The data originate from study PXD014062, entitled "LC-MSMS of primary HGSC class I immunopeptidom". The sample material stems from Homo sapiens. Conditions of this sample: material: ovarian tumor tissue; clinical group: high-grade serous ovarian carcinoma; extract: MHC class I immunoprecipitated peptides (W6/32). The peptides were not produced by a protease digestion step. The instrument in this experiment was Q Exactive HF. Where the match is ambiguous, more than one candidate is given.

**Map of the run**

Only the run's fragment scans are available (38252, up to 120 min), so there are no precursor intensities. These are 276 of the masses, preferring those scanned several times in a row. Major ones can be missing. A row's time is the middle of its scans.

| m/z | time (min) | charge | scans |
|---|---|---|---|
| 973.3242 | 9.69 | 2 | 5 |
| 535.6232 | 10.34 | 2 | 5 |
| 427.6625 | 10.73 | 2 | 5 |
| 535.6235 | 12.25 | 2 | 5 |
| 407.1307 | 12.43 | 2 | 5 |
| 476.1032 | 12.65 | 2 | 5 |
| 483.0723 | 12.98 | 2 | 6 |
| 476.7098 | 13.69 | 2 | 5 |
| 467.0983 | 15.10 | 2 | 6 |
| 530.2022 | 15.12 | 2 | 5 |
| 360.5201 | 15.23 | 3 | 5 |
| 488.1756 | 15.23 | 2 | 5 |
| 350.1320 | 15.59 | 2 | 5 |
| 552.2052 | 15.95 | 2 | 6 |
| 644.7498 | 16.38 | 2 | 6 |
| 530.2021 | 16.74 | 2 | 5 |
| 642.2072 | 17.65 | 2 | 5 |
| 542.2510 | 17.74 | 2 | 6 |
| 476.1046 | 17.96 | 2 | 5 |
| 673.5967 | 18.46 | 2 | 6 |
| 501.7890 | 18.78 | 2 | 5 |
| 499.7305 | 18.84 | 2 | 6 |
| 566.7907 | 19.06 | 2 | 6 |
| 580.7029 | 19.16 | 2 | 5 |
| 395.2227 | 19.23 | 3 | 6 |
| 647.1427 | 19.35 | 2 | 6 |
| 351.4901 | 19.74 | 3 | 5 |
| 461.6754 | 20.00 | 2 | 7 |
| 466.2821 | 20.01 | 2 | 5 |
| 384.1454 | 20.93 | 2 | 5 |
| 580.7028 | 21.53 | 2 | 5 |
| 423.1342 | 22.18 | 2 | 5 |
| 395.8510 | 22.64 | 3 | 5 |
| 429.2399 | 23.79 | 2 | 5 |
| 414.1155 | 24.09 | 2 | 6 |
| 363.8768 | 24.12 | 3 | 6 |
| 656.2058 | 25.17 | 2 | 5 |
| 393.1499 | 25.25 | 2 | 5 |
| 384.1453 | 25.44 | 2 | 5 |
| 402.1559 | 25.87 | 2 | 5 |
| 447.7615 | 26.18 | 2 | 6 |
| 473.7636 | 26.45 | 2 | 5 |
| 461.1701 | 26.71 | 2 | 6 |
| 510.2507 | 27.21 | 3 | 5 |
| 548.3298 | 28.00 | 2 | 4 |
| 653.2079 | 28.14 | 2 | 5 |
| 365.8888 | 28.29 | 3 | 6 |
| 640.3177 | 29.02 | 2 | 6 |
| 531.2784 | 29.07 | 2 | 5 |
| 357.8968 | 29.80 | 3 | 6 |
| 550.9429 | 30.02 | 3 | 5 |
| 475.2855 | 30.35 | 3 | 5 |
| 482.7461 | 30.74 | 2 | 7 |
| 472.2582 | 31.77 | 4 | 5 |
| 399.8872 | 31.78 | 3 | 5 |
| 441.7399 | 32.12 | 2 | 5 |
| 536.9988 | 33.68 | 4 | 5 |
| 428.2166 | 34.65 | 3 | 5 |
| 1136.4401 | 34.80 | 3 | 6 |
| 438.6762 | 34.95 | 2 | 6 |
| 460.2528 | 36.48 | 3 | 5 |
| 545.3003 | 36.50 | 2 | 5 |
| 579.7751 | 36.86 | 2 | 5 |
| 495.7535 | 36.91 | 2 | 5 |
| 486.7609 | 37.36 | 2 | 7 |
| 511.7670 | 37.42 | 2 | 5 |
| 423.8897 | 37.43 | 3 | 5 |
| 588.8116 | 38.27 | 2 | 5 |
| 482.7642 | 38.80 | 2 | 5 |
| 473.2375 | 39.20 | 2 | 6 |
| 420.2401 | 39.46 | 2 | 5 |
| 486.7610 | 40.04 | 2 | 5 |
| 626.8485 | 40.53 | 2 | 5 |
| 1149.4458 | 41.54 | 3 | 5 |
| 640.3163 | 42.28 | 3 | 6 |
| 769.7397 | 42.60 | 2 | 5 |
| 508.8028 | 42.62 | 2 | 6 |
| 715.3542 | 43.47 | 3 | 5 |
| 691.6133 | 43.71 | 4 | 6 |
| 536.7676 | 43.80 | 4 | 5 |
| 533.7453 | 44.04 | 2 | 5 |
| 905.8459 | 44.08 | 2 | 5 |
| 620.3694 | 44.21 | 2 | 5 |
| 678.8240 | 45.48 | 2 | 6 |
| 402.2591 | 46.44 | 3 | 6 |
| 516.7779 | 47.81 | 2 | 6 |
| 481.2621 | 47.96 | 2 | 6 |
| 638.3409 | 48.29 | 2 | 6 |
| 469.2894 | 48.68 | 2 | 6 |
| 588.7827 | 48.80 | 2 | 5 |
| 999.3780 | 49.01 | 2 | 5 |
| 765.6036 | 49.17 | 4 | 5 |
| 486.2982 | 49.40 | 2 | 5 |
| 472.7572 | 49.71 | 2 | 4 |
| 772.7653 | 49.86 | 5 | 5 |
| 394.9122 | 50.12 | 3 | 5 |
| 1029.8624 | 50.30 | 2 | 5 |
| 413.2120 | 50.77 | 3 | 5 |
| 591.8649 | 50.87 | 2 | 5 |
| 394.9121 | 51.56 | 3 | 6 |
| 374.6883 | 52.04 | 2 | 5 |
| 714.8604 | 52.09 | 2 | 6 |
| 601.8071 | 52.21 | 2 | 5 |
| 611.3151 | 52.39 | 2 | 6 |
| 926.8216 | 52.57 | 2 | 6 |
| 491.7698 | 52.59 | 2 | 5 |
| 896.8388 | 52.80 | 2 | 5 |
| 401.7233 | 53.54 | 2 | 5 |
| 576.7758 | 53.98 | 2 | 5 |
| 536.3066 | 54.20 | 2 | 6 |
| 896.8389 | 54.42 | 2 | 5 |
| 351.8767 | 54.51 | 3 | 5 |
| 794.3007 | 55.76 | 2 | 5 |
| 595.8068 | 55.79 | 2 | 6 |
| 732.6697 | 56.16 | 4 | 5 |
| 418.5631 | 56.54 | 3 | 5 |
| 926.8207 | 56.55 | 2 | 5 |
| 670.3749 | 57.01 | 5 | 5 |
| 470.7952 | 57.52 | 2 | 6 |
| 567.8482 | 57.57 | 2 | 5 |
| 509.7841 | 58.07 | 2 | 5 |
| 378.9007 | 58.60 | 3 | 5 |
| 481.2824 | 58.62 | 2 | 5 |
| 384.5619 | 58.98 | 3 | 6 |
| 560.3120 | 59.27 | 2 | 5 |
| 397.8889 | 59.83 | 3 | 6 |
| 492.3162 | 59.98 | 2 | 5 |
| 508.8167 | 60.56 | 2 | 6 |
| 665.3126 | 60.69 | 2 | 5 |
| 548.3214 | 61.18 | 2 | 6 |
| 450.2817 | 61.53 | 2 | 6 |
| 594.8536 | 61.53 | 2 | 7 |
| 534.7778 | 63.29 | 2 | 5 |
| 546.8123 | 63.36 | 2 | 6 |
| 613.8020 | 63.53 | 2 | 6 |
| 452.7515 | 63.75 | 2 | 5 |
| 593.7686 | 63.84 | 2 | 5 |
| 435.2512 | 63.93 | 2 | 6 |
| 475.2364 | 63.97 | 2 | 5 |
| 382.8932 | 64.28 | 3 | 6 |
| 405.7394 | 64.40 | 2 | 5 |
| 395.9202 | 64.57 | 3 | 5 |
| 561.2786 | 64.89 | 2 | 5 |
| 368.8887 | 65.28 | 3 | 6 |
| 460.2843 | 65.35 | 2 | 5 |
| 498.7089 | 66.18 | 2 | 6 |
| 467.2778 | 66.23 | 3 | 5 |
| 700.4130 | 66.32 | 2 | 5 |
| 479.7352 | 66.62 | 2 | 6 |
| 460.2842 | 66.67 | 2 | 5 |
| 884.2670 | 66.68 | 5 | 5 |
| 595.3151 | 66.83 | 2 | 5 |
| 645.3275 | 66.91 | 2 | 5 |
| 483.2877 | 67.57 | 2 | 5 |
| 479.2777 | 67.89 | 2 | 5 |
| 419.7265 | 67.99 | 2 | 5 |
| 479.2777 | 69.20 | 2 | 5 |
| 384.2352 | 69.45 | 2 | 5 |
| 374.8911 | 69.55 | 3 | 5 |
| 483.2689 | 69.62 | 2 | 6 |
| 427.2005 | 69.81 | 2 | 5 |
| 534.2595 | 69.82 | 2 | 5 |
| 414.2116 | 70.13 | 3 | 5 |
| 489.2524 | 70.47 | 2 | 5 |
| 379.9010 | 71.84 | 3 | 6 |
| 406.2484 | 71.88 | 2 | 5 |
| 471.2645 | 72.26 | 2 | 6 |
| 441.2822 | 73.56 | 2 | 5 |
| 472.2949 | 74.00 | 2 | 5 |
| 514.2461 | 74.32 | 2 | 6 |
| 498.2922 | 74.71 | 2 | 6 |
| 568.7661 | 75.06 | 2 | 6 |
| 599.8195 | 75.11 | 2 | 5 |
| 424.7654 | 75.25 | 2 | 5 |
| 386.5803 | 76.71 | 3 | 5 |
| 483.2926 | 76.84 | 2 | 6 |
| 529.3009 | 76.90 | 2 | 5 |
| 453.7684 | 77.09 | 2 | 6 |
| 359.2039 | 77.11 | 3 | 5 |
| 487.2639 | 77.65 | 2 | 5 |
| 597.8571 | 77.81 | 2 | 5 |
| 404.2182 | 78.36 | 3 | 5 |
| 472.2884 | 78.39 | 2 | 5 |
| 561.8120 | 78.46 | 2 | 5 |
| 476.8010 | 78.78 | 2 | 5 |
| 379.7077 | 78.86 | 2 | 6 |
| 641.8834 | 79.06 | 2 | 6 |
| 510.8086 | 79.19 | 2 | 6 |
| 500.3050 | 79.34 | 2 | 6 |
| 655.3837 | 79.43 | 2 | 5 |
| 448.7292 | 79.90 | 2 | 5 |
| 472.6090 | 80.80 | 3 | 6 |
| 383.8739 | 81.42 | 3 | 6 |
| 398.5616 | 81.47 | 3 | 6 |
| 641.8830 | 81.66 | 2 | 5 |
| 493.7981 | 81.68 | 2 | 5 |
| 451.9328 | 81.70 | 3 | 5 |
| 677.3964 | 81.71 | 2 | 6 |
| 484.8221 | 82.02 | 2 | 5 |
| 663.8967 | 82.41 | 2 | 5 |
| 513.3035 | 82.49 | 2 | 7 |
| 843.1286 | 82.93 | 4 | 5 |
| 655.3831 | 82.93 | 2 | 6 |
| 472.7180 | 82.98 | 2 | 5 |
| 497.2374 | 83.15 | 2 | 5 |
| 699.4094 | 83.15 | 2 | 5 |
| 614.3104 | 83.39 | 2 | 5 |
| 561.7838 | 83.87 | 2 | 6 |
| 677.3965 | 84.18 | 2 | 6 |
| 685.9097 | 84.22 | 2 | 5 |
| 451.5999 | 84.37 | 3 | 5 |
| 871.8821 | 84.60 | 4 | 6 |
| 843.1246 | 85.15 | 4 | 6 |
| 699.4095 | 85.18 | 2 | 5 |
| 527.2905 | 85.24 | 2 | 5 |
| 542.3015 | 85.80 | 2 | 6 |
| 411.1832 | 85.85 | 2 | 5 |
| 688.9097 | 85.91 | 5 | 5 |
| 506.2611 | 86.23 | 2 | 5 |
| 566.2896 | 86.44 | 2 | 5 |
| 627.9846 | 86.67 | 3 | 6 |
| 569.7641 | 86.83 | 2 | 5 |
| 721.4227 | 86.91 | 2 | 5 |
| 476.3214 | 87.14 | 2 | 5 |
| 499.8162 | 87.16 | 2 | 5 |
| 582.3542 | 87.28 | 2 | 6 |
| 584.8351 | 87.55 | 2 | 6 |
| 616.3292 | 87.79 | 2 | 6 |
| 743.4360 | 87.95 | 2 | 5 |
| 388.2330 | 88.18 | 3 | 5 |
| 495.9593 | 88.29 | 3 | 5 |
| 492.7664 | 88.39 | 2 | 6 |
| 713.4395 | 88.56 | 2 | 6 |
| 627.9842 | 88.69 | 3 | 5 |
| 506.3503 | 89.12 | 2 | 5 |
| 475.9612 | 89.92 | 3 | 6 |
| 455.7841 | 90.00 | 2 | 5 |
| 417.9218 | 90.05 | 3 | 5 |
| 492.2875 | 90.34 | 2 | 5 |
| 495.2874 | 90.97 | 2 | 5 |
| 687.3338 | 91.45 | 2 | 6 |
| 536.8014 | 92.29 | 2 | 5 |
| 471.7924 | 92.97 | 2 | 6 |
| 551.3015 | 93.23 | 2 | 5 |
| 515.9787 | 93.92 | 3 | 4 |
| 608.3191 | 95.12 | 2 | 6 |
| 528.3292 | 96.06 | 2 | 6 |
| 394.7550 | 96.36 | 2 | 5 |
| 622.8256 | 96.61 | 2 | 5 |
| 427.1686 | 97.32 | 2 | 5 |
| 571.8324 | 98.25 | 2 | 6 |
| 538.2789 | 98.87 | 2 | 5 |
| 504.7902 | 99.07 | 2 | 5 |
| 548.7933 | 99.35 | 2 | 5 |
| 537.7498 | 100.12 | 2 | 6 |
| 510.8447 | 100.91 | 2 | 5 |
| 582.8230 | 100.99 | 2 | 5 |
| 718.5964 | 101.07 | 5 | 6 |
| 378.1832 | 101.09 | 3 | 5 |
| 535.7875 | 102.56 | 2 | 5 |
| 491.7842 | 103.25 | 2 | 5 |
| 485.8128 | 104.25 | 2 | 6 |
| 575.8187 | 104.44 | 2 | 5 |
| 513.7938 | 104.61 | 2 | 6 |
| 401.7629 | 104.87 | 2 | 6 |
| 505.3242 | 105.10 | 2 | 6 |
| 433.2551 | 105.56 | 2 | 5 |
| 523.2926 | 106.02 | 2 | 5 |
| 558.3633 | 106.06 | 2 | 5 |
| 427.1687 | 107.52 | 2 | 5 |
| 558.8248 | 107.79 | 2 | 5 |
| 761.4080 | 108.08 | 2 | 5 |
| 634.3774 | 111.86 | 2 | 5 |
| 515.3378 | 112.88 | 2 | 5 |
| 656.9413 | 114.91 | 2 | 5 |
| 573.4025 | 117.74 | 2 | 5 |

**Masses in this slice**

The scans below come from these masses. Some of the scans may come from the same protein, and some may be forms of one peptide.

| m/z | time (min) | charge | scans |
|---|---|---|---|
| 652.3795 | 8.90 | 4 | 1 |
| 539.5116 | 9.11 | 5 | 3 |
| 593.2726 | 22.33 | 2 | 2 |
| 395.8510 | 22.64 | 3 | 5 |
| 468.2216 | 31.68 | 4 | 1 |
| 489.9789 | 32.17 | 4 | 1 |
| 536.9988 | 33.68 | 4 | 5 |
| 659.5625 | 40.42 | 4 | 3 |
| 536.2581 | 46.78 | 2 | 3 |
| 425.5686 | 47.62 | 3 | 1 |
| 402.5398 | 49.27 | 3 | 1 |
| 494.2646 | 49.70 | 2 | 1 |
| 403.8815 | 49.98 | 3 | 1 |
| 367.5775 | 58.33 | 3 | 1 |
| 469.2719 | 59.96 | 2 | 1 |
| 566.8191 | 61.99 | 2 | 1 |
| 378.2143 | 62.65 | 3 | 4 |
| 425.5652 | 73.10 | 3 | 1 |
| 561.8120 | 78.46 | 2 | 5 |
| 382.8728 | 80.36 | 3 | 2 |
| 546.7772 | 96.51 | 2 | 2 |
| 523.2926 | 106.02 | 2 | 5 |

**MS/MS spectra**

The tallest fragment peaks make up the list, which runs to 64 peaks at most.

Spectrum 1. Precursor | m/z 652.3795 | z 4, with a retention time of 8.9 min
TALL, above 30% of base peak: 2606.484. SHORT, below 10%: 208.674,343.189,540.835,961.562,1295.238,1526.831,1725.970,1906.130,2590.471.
Best candidate: PKRKAKGDAKGDKAKVKDEPQRR
Posterior probability: 60%
From: High mobility group nucleosome-binding domain-containing protein 4 (HMGN4, O00479), if the peptide is right
Fragment annotation: y5++ 343.189, y13 1526.831, y15 1725.970, b10++ 540.835, b18++ 961.562, precursor 2606.484

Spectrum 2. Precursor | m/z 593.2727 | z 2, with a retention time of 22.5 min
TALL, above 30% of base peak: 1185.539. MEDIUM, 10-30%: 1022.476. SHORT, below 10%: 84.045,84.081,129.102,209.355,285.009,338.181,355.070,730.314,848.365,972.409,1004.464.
Best candidate: GRNQGGYDRY
Posterior probability: 90%
From: RNA-binding protein 3 (RBM3, P98179)
Fragment annotation: y2 338.181, y6 730.314, y8 972.409, b8 848.365, b9 1004.464, precursor 1185.539, immonium Q-NH3 84.045

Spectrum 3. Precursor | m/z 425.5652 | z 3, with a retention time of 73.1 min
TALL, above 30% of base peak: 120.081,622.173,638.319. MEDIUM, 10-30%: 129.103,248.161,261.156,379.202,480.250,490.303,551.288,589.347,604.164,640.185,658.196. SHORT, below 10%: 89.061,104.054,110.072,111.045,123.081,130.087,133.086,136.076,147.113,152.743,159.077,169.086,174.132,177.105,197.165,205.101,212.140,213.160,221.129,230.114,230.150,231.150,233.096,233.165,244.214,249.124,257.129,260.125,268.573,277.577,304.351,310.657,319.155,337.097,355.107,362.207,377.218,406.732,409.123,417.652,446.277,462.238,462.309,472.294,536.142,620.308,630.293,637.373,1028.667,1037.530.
Best candidate: KTFLFSATMTK
Posterior probability: 99%
From: Probable ATP-dependent RNA helicase DDX47 (DDX47, Q9H0S4)
Fragment annotation: y1 147.113, y2 248.161, y3 379.202, y4 480.250, y5 551.288, y6 638.319, b2 230.150, b3 377.218, b4 490.303, b5 637.373, y1-H2O 129.103, y1-NH3 130.087, y4-H2O 462.238, y6-H2O 620.308, y6-H2O++ 310.657, b2-H2O 212.140, b4-H2O 472.294, a4 462.309, int SA 159.077, int TM-CO 205.101, int TF-CO 221.129, int TM 233.096, int TF 249.124, int SAT 260.125, int TFL 362.207, immonium M 104.054, immonium F 120.081

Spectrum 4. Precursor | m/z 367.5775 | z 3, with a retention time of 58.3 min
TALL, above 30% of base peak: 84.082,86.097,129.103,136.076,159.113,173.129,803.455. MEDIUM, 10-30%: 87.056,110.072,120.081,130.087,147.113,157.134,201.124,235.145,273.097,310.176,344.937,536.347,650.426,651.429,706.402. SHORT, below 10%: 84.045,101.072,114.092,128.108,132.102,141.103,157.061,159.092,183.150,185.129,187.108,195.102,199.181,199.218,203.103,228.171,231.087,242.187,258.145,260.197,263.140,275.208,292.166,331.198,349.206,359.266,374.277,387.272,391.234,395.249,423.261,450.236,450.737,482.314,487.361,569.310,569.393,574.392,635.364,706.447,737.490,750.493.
Best candidate: KVWLSIVKK
Posterior probability: 90%
Not ruled out: SGLSLRLVKK [5%]
More than one peptide fits the precursor and some of the fragments.
From: Chromatin-remodeling ATPase INO80 (INO80, Q9ULG1)
Fragment annotation for the leading candidate: y1 147.113, y2 275.208, y3 374.277, y4 487.361, y5 574.392, b2 228.171, y1-H2O 129.103, y1-NH3 130.087, immonium K-NH3 84.082, immonium L/I 86.097, immonium W 159.092

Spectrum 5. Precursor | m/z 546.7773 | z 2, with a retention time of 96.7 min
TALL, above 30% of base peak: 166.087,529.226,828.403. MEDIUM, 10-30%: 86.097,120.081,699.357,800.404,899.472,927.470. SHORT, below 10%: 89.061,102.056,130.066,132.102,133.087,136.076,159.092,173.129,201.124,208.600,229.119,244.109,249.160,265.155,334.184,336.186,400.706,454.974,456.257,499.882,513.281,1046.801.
Best candidate: GRLEGWEVF
Posterior probability: 99%
From: NADH dehydrogenase [ubiquinone] 1 alpha subcomplex subunit 11 (NDUFA11, Q86Y39)
Fragment annotation: y1 166.087, y2 265.155, b4 456.257, b5 513.281, b6 699.357, b7 828.403, b8 927.470, a7 800.404, a8 899.472, int EV-CO 201.124, int EV 229.119, int GW 244.109, immonium L/I 86.097, immonium E 102.056, immonium F 120.081, immonium W 159.092

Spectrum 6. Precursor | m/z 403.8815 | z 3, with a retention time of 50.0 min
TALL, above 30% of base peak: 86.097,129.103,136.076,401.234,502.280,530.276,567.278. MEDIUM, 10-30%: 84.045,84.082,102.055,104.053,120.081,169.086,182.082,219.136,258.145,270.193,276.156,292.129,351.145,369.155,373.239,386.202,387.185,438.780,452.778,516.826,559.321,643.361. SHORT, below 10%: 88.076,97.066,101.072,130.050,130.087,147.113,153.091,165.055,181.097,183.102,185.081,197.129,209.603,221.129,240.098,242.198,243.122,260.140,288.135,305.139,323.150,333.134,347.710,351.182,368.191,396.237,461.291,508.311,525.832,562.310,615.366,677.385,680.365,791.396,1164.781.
Best candidate: RLMEIYQEK
Posterior probability: 99%
From: Stalled ribosome sensor GCN1 (GCN1, Q92616)
Fragment annotation: y1 147.113, y2 276.156, y4 567.278, y5 680.365, b2 270.193, b3 401.234, b4 530.276, b5 643.361, y1-H2O 129.103, y1-NH3 130.087, y2-H2O 258.145, y3-H2O 386.202, y3-NH3 387.185, y6-H2O 791.396, a2 242.198, a3 373.239, a4 502.280, a5 615.366, int YQ 292.129, immonium E-H2O 84.045, immonium K-NH3 84.082, immonium L/I 86.097, immonium Q 101.072, immonium E 102.055, immonium M 104.053, immonium Y 136.076

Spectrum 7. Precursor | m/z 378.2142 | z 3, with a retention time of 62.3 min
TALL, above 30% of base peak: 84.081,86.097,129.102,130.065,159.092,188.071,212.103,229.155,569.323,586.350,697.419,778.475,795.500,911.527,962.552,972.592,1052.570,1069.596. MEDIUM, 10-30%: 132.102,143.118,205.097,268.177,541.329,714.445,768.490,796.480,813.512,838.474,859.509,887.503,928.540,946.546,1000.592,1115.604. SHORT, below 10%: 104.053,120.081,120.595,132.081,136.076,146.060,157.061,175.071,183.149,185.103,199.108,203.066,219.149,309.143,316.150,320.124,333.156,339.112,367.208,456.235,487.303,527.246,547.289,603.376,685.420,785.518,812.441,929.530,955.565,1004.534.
Best candidate: KRMGLKVDW
Posterior probability: 99%
From: Leucine--tRNA ligase, cytoplasmic (LARS1, Q9P2J5)
Fragment annotation: y1 205.097, y2 320.124, y4 547.289, y8 1004.534, b5 586.350, b6 714.445, b7 813.512, b8 928.540, b2-NH3 268.177, b4-NH3 456.235, b5-NH3 569.323, b6-NH3 697.419, b7-H2O 795.500, b7-NH3 796.480, a7 785.518, immonium K-NH3 84.081, immonium L/I 86.097, immonium M 104.053, immonium W 159.092

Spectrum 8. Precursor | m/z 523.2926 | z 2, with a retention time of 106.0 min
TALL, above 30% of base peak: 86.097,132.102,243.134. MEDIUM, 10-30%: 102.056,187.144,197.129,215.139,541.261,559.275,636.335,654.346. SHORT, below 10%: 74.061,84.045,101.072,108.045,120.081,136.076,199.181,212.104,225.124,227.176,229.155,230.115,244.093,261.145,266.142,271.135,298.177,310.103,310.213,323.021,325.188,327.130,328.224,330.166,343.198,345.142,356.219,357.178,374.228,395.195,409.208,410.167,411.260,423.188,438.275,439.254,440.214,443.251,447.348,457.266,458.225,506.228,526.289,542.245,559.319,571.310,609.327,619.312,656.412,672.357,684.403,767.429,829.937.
Best candidate: ISEQTLLEL
Posterior probability: 70%
Not ruled out: TLIENLTEI [15%]; TLIENTLEI [5%]
Fragment annotation for the leading candidate: y1 132.102, y2 261.145, y3 374.228, b3 330.166, b4 458.225, b5 559.275, b6 672.357, y2-H2O 243.134, y3-H2O 356.219, b4-H2O 440.214, b5-H2O 541.261, b5-NH3 542.245, b6-H2O 654.346, b7-H2O 767.429, int TL-CO 187.144, int TL-H2O 197.129, int LL-CO 199.181, int QT-H2O 212.104, int TL 215.139, int LL 227.176, int QT 230.115, int TLL-H2O 310.213, int QTL-H2O 325.188, int SEQ-H2O 327.130, int TLL 328.224, int QTL 343.198, int SEQ 345.142, int TLLE 457.266, immonium T 74.061, immonium E-H2O 84.045, immonium L/I 86.097, immonium Q 101.072, immonium E 102.056

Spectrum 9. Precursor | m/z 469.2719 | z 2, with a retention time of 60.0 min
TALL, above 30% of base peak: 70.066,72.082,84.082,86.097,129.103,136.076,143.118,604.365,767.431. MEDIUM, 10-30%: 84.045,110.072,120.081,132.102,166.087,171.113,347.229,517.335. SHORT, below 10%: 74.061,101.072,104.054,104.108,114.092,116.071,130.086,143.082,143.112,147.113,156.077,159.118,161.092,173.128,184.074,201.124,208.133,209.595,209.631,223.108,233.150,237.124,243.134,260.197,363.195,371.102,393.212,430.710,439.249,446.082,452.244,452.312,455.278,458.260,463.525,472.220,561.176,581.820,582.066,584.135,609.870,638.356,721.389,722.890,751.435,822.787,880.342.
Best candidate: AVYSGISLK
Posterior probability: 99%
From: Unhealthy ribosome biogenesis protein 2 homolog (URB2, Q14146)
Fragment annotation: y1 147.113, y2 260.197, y3 347.229, y5 517.335, y6 604.365, y7 767.431, b2 171.113, y1-H2O 129.103, y1-NH3 130.086, a2 143.118, int IS-CO 173.128, int IS 201.124, immonium V 72.082, immonium K-NH3 84.082, immonium L/I 86.097, immonium Y 136.076

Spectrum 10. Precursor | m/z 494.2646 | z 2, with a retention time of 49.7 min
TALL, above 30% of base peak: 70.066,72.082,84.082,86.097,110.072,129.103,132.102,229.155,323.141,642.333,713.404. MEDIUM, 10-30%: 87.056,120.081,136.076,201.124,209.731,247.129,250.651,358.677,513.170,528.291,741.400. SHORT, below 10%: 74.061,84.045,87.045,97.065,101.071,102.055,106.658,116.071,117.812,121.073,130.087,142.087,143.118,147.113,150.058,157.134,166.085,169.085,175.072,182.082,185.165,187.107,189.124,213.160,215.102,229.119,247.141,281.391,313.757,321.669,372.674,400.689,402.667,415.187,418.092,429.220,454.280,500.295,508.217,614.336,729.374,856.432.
Best candidate: ARSNVNVDL
Posterior probability: 85%
From: Rho GTPase-activating protein 35 (ARHGAP35, Q9NRY4)
Fragment annotation: y1 132.102, y2 247.129, b4 429.220, b5 528.291, b6 642.333, b6++ 321.669, b7 741.400, b8 856.432, y2-H2O 229.119, a5 500.295, a6 614.336, a7 713.404, immonium V 72.082, immonium L/I 86.097, immonium N 87.056

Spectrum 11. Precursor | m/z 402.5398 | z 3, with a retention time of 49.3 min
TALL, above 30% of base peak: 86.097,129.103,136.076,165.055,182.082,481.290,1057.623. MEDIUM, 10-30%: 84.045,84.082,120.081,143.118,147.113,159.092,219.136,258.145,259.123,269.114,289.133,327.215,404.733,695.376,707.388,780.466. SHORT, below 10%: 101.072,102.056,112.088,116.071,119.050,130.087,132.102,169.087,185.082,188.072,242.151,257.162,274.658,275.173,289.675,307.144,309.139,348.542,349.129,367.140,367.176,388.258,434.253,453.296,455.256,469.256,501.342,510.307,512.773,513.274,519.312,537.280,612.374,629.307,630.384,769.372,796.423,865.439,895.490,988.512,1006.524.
Best candidate: HRSKWLESY
Posterior probability: 98%
From: Prostacyclin synthase (PTGIS, Q16647)
Fragment annotation: y1 182.082, y2 269.114, b5 695.376, b6++ 404.733, b7++ 469.256, b8++ 512.773, b8-H2O 1006.524, immonium E-H2O 84.045, immonium K-NH3 84.082, immonium L/I 86.097, immonium E 102.056, immonium R-NH3 112.088, immonium Y 136.076, immonium W 159.092

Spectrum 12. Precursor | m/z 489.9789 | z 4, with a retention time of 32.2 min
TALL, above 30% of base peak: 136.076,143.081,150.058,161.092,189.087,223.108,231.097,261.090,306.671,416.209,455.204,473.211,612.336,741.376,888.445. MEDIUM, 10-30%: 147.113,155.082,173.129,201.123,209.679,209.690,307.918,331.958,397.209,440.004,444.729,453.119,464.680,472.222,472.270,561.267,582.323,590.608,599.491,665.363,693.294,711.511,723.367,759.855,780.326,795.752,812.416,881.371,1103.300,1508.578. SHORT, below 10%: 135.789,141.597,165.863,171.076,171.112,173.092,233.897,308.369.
Best candidate: STSYNRGDSTFESKSYK
Posterior probability: 99%
From: Fibrinogen alpha chain (FGA, P02671)
Fragment annotation: y1 147.113, y3 397.209, y5 612.336, y5++ 306.671, y6 741.376, y7 888.445, y7++ 444.729, y13++ 759.855, y14+++ 561.267, b2 189.087, b8 881.371, y6-H2O 723.367, b2-H2O 171.076, a2 161.092, immonium Y 136.076

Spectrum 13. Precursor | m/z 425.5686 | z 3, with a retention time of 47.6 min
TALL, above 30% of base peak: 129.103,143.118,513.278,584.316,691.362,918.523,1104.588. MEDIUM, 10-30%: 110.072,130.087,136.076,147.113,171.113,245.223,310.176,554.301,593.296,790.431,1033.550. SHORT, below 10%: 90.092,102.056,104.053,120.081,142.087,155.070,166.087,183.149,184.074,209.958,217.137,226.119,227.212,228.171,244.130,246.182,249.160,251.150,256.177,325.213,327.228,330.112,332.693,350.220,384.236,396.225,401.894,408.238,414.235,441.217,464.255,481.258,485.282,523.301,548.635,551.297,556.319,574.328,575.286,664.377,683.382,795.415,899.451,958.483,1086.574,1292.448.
Best candidate: AVADKVHLMYK
Posterior probability: 99%
From: E3 ubiquitin/ISG15 ligase TRIM25 (TRIM25, Q14258)
Fragment annotation: y1 147.113, y2 310.176, y3 441.217, y4 554.301, y5 691.362, y6 790.431, y7 918.523, y8 1033.550, y9 1104.588, b2 171.113, y1-H2O 129.103, y1-NH3 130.087, y9-H2O 1086.574, a2 143.118, int KV 228.171, int DK 244.130, int HL 251.150, int VHL 350.220, int VADK 414.235, int VHLM 481.258, immonium M 104.053, immonium H 110.072, immonium Y 136.076
Probable second peptide in the scan: RVQEAVESMVK [z=3] - y2 246.182, b2 256.177, b3 384.236, y4 464.255, b4 513.278, b5 584.316, y5 593.296, b6 683.382

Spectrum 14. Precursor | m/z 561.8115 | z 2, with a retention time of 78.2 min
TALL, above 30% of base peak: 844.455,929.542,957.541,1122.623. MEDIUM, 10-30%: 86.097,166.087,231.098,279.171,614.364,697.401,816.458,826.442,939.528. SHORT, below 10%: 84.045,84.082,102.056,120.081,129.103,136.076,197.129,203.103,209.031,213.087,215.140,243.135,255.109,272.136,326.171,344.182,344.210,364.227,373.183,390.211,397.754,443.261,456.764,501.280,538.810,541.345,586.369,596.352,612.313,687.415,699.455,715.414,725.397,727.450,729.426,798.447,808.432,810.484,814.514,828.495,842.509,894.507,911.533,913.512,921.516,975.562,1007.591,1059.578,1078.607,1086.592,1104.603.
Best candidate: DRTKITELF
Posterior probability: 99%
From: Cohesin subunit SA-2 (STAG2, Q8N3U4)
Fragment annotation: y1 166.087, y2 279.171, y8 1007.591, b2 272.136, b3 373.183, b4 501.280, b5 614.364, b6 715.414, b7 844.455, b8 957.541, b2-NH3 255.109, b5-H2O 596.352, b6-H2O 697.401, b7-H2O 826.442, b8-H2O 939.528, a5 586.369, a6 687.415, a7 816.458, a8 929.542, precursor 1122.623, int IT-H2O 197.129, int TE-CO 203.103, int TE-H2O 213.087, int IT 215.140, int TE 231.098, int EL 243.135, int ITE-H2O 326.171, int ITE 344.182, immonium E-H2O 84.045, immonium K-NH3 84.082, immonium L/I 86.097, immonium E 102.056, immonium F 120.081

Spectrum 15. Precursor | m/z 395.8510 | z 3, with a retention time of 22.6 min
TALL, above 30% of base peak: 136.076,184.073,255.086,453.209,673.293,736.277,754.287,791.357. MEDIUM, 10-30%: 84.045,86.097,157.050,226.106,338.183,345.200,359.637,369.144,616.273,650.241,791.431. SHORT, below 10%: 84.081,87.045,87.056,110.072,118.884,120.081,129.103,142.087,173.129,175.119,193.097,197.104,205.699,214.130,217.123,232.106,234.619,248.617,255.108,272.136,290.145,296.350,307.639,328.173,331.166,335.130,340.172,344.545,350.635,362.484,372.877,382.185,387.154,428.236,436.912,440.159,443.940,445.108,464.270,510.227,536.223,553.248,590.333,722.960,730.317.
Best candidate: GRNQGGYDRY
Posterior probability: 99%
From: RNA-binding protein 3 (RBM3, P98179)
Fragment annotation: y2 338.183, y3 453.209, y4 616.273, y5 673.293, y6 730.317, b2 214.130, b3 328.173, b2-NH3 197.104, b5-NH3++ 248.617, b6-NH3 553.248, immonium Q-NH3 84.045, immonium N 87.056, immonium Y 136.076

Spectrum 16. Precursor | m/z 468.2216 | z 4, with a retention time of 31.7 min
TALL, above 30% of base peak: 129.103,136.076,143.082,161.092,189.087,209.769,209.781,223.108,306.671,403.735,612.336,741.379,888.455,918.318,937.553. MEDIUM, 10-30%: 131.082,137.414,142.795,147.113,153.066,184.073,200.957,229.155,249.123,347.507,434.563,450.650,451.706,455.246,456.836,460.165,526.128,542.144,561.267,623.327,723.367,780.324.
Relative to scan 12, the neutral mass is about 87.03 Da lighter. The peaks in common include that scan's y1, y5, y5++, y6, y7 and y14+++.
Best candidate: TSYNRGDSTFESKSYK
Posterior probability: 90%
From: Fibrinogen alpha chain (FGA, P02671)
Fragment annotation: y1 147.113, y5 612.336, y5++ 306.671, y6 741.379, y7 888.455, y14+++ 561.267, b2 189.087, y1-H2O 129.103, y6-H2O 723.367, a2 161.092, immonium Y 136.076

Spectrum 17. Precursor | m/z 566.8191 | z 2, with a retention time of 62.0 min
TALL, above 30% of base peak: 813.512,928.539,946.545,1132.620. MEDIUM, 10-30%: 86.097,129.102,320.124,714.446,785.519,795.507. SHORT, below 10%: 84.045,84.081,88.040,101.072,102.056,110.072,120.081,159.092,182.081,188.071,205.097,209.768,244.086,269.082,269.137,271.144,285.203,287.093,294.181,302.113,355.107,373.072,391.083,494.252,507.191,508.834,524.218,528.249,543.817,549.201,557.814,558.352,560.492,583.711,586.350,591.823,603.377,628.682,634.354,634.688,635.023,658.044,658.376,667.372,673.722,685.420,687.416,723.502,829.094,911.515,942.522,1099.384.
The same neutral mass as scan 7, at another charge and at about the same time. Shared peaks include that scan's b5, b6, b7, b8, y1 and y2.
Best candidate: KRMGLKVDW
Posterior probability: 99%
From: Leucine--tRNA ligase, cytoplasmic (LARS1, Q9P2J5)
Fragment annotation: y1 205.097, y2 320.124, b2 285.203, b5 586.350, b6 714.446, b7 813.512, b8 928.539, y2-H2O 302.113, b7-H2O 795.507, b8-NH3 911.515, a5 558.352, a7 785.519, precursor-H2O++ 557.814, immonium K-NH3 84.081, immonium L/I 86.097, immonium D 88.040, immonium W 159.092

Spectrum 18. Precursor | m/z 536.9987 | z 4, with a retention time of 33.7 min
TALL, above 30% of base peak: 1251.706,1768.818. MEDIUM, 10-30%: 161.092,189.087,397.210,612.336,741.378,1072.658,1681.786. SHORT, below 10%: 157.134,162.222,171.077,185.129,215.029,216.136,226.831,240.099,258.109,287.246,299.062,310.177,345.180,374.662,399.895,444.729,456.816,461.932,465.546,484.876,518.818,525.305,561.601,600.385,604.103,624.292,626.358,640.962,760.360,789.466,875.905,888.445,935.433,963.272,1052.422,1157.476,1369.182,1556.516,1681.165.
Relative to scan 12, this peptide measures about 188.08 Da heavier. Shared peaks include scan 12's y3, y5, y6, y7 and y7++.
Best candidate: TSSTSYNRGDSTFESKSYK
Posterior probability: 99%
From: Fibrinogen alpha chain (FGA, P02671)
Fragment annotation: y2 310.177, y3 397.210, y4 525.305, y5 612.336, y6 741.378, y7 888.445, y7++ 444.729, y14 1681.786, y15 1768.818, y16++ 935.433, b2 189.087, y15-H2O++ 875.905, b2-H2O 171.077, b3-H2O 258.109, b10-NH3 1052.422, a2 161.092, int SK 216.136, int ESK 345.180

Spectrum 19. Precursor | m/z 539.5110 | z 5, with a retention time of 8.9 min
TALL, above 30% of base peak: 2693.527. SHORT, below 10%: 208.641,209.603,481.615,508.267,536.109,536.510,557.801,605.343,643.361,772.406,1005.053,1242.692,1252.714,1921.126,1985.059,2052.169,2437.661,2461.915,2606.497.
Best candidate: PKRKAKGDAKGDKAKVKDEPQRRS
Posterior probability: 90%
From: High mobility group nucleosome-binding domain-containing protein 4 (HMGN4, O00479)
Fragment annotation: y5 643.361, y6 772.406, y8++ 508.267, y9++ 557.801, y10 1242.692, y18 1985.059, b12 1252.714, precursor-NH3^5 536.109, precursor 2693.527

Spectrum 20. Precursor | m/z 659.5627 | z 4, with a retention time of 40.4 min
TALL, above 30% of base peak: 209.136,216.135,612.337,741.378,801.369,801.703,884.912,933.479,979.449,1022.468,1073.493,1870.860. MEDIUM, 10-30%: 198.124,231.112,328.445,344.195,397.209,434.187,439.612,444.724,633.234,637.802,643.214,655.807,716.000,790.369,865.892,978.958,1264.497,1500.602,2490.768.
Against scan 18, the neutral mass is about 490.26 Da heavier. Recurring here: that scan's y3, y5, y6 and y7++.
Best candidate: SKQFTSSTSYNRGDSTFESKSYK
Posterior probability: 90%
From: Fibrinogen alpha chain (FGA, P02671)
Fragment annotation: y3 397.209, y5 612.337, y6 741.378, y7++ 444.724, y15++ 884.912, y17++ 978.958, y18++ 1022.468, y22++++ 637.802, b2 216.135, b3 344.195, b2-H2O 198.124, b16-NH3++ 865.892

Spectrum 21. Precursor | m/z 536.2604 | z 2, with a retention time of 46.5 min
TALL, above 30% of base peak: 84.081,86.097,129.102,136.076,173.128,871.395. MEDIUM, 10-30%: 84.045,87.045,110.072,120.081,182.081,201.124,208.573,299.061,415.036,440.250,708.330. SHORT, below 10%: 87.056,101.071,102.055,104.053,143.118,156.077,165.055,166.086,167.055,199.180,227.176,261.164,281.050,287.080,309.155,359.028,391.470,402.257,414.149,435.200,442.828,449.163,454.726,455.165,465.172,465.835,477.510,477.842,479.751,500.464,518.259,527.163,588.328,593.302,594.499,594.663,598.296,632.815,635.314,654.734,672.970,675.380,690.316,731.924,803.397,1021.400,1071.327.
Best candidate: SLYDRPASY
Posterior probability: 99%
From: Platelet-derived growth factor receptor alpha (PDGFRA, P16234)
Fragment annotation: y1 182.081, y5 593.302, y6 708.330, y7 871.395, b2 201.124, b5 635.314, b7 803.397, y6-H2O 690.316, b5-H2O++ 309.155, a2 173.128, int YDR 435.200, immonium L/I 86.097, immonium Y 136.076

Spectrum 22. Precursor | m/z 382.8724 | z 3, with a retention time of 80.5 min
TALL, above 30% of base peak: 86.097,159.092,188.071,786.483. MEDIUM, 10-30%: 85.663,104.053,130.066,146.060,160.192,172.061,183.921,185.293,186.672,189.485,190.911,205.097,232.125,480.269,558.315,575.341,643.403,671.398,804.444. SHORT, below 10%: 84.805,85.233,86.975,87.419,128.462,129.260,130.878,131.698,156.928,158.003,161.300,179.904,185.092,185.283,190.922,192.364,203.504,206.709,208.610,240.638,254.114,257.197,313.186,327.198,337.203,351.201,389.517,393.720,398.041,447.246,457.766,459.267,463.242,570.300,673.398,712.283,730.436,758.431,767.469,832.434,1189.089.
Best candidate: SRWKIPSSW
Posterior probability: 90%
From: Proteasome assembly chaperone 2 (PSMG2, Q969U7)
Fragment annotation: y1 205.097, b4 558.315, b5 671.398, b5-H2O++ 327.198, b8-NH3++ 463.242, a5 643.403, immonium L/I 86.097, immonium W 159.092

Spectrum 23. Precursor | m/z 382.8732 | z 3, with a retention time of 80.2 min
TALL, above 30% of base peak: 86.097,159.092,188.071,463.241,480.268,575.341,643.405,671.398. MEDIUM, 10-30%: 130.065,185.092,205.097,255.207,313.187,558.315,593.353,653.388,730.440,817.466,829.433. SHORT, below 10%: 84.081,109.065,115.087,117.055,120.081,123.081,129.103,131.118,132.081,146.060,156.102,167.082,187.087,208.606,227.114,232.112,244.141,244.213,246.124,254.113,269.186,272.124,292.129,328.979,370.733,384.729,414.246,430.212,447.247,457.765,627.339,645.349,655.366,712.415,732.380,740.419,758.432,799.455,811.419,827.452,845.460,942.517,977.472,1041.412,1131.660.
Same precursor as scan 22 and at about the same time. Shared peaks include that scan's b4, b5 and y1.
Best candidate: SRWKIPSSW
Posterior probability: 99%
From: Proteasome assembly chaperone 2 (PSMG2, Q969U7)
Fragment annotation: y1 205.097, y2 292.129, b2 244.141, b4 558.315, b5 671.398, b6++ 384.729, b8 942.517, y1-H2O 187.087, b2-NH3 227.114, b5-H2O 653.388, a5 643.405, int PSS-H2O 254.113, int PSS 272.124, immonium K-NH3 84.081, immonium L/I 86.097, immonium W 159.092

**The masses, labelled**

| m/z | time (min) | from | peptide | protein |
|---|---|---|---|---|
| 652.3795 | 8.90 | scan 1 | PKRKAKGDAKGDKAKVKDEPQRR (uncertain) | HMGN4, if the peptide is right |
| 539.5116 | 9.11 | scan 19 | PKRKAKGDAKGDKAKVKDEPQRRS | HMGN4 |
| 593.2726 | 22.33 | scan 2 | GRNQGGYDRY | RBM3 |
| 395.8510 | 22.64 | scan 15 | GRNQGGYDRY | RBM3 |
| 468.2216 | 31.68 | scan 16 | TSYNRGDSTFESKSYK | FGA |
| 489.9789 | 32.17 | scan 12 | STSYNRGDSTFESKSYK | FGA |
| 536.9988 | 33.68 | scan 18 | TSSTSYNRGDSTFESKSYK | FGA |
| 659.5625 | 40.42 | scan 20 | SKQFTSSTSYNRGDSTFESKSYK | FGA |
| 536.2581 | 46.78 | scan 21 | SLYDRPASY | PDGFRA |
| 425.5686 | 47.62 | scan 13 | AVADKVHLMYK | TRIM25 |
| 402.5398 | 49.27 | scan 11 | HRSKWLESY | PTGIS |
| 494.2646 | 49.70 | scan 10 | ARSNVNVDL | ARHGAP35 |
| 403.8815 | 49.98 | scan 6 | RLMEIYQEK | GCN1 |
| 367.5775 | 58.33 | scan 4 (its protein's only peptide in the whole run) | KVWLSIVKK | INO80 (rests on one peptide) |
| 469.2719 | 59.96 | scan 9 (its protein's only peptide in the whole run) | AVYSGISLK | URB2 (rests on one peptide) |
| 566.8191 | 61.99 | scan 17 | KRMGLKVDW | LARS1 |
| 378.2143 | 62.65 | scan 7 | KRMGLKVDW | LARS1 |
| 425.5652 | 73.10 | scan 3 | KTFLFSATMTK | DDX47 |
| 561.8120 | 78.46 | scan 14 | DRTKITELF | STAG2 |
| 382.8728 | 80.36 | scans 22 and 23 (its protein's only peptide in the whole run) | SRWKIPSSW | PSMG2 (rests on one peptide) |
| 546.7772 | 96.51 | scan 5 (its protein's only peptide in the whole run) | GRLEGWEVF | NDUFA11 (rests on one peptide) |
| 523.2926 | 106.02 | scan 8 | ISEQTLLEL (uncertain) | - |

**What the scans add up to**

- Scans 12, 16, 18 and 20: 4 peptides of Fibrinogen alpha chain (FGA, P02671). These scans cover residues 580-602 of its 866 residues.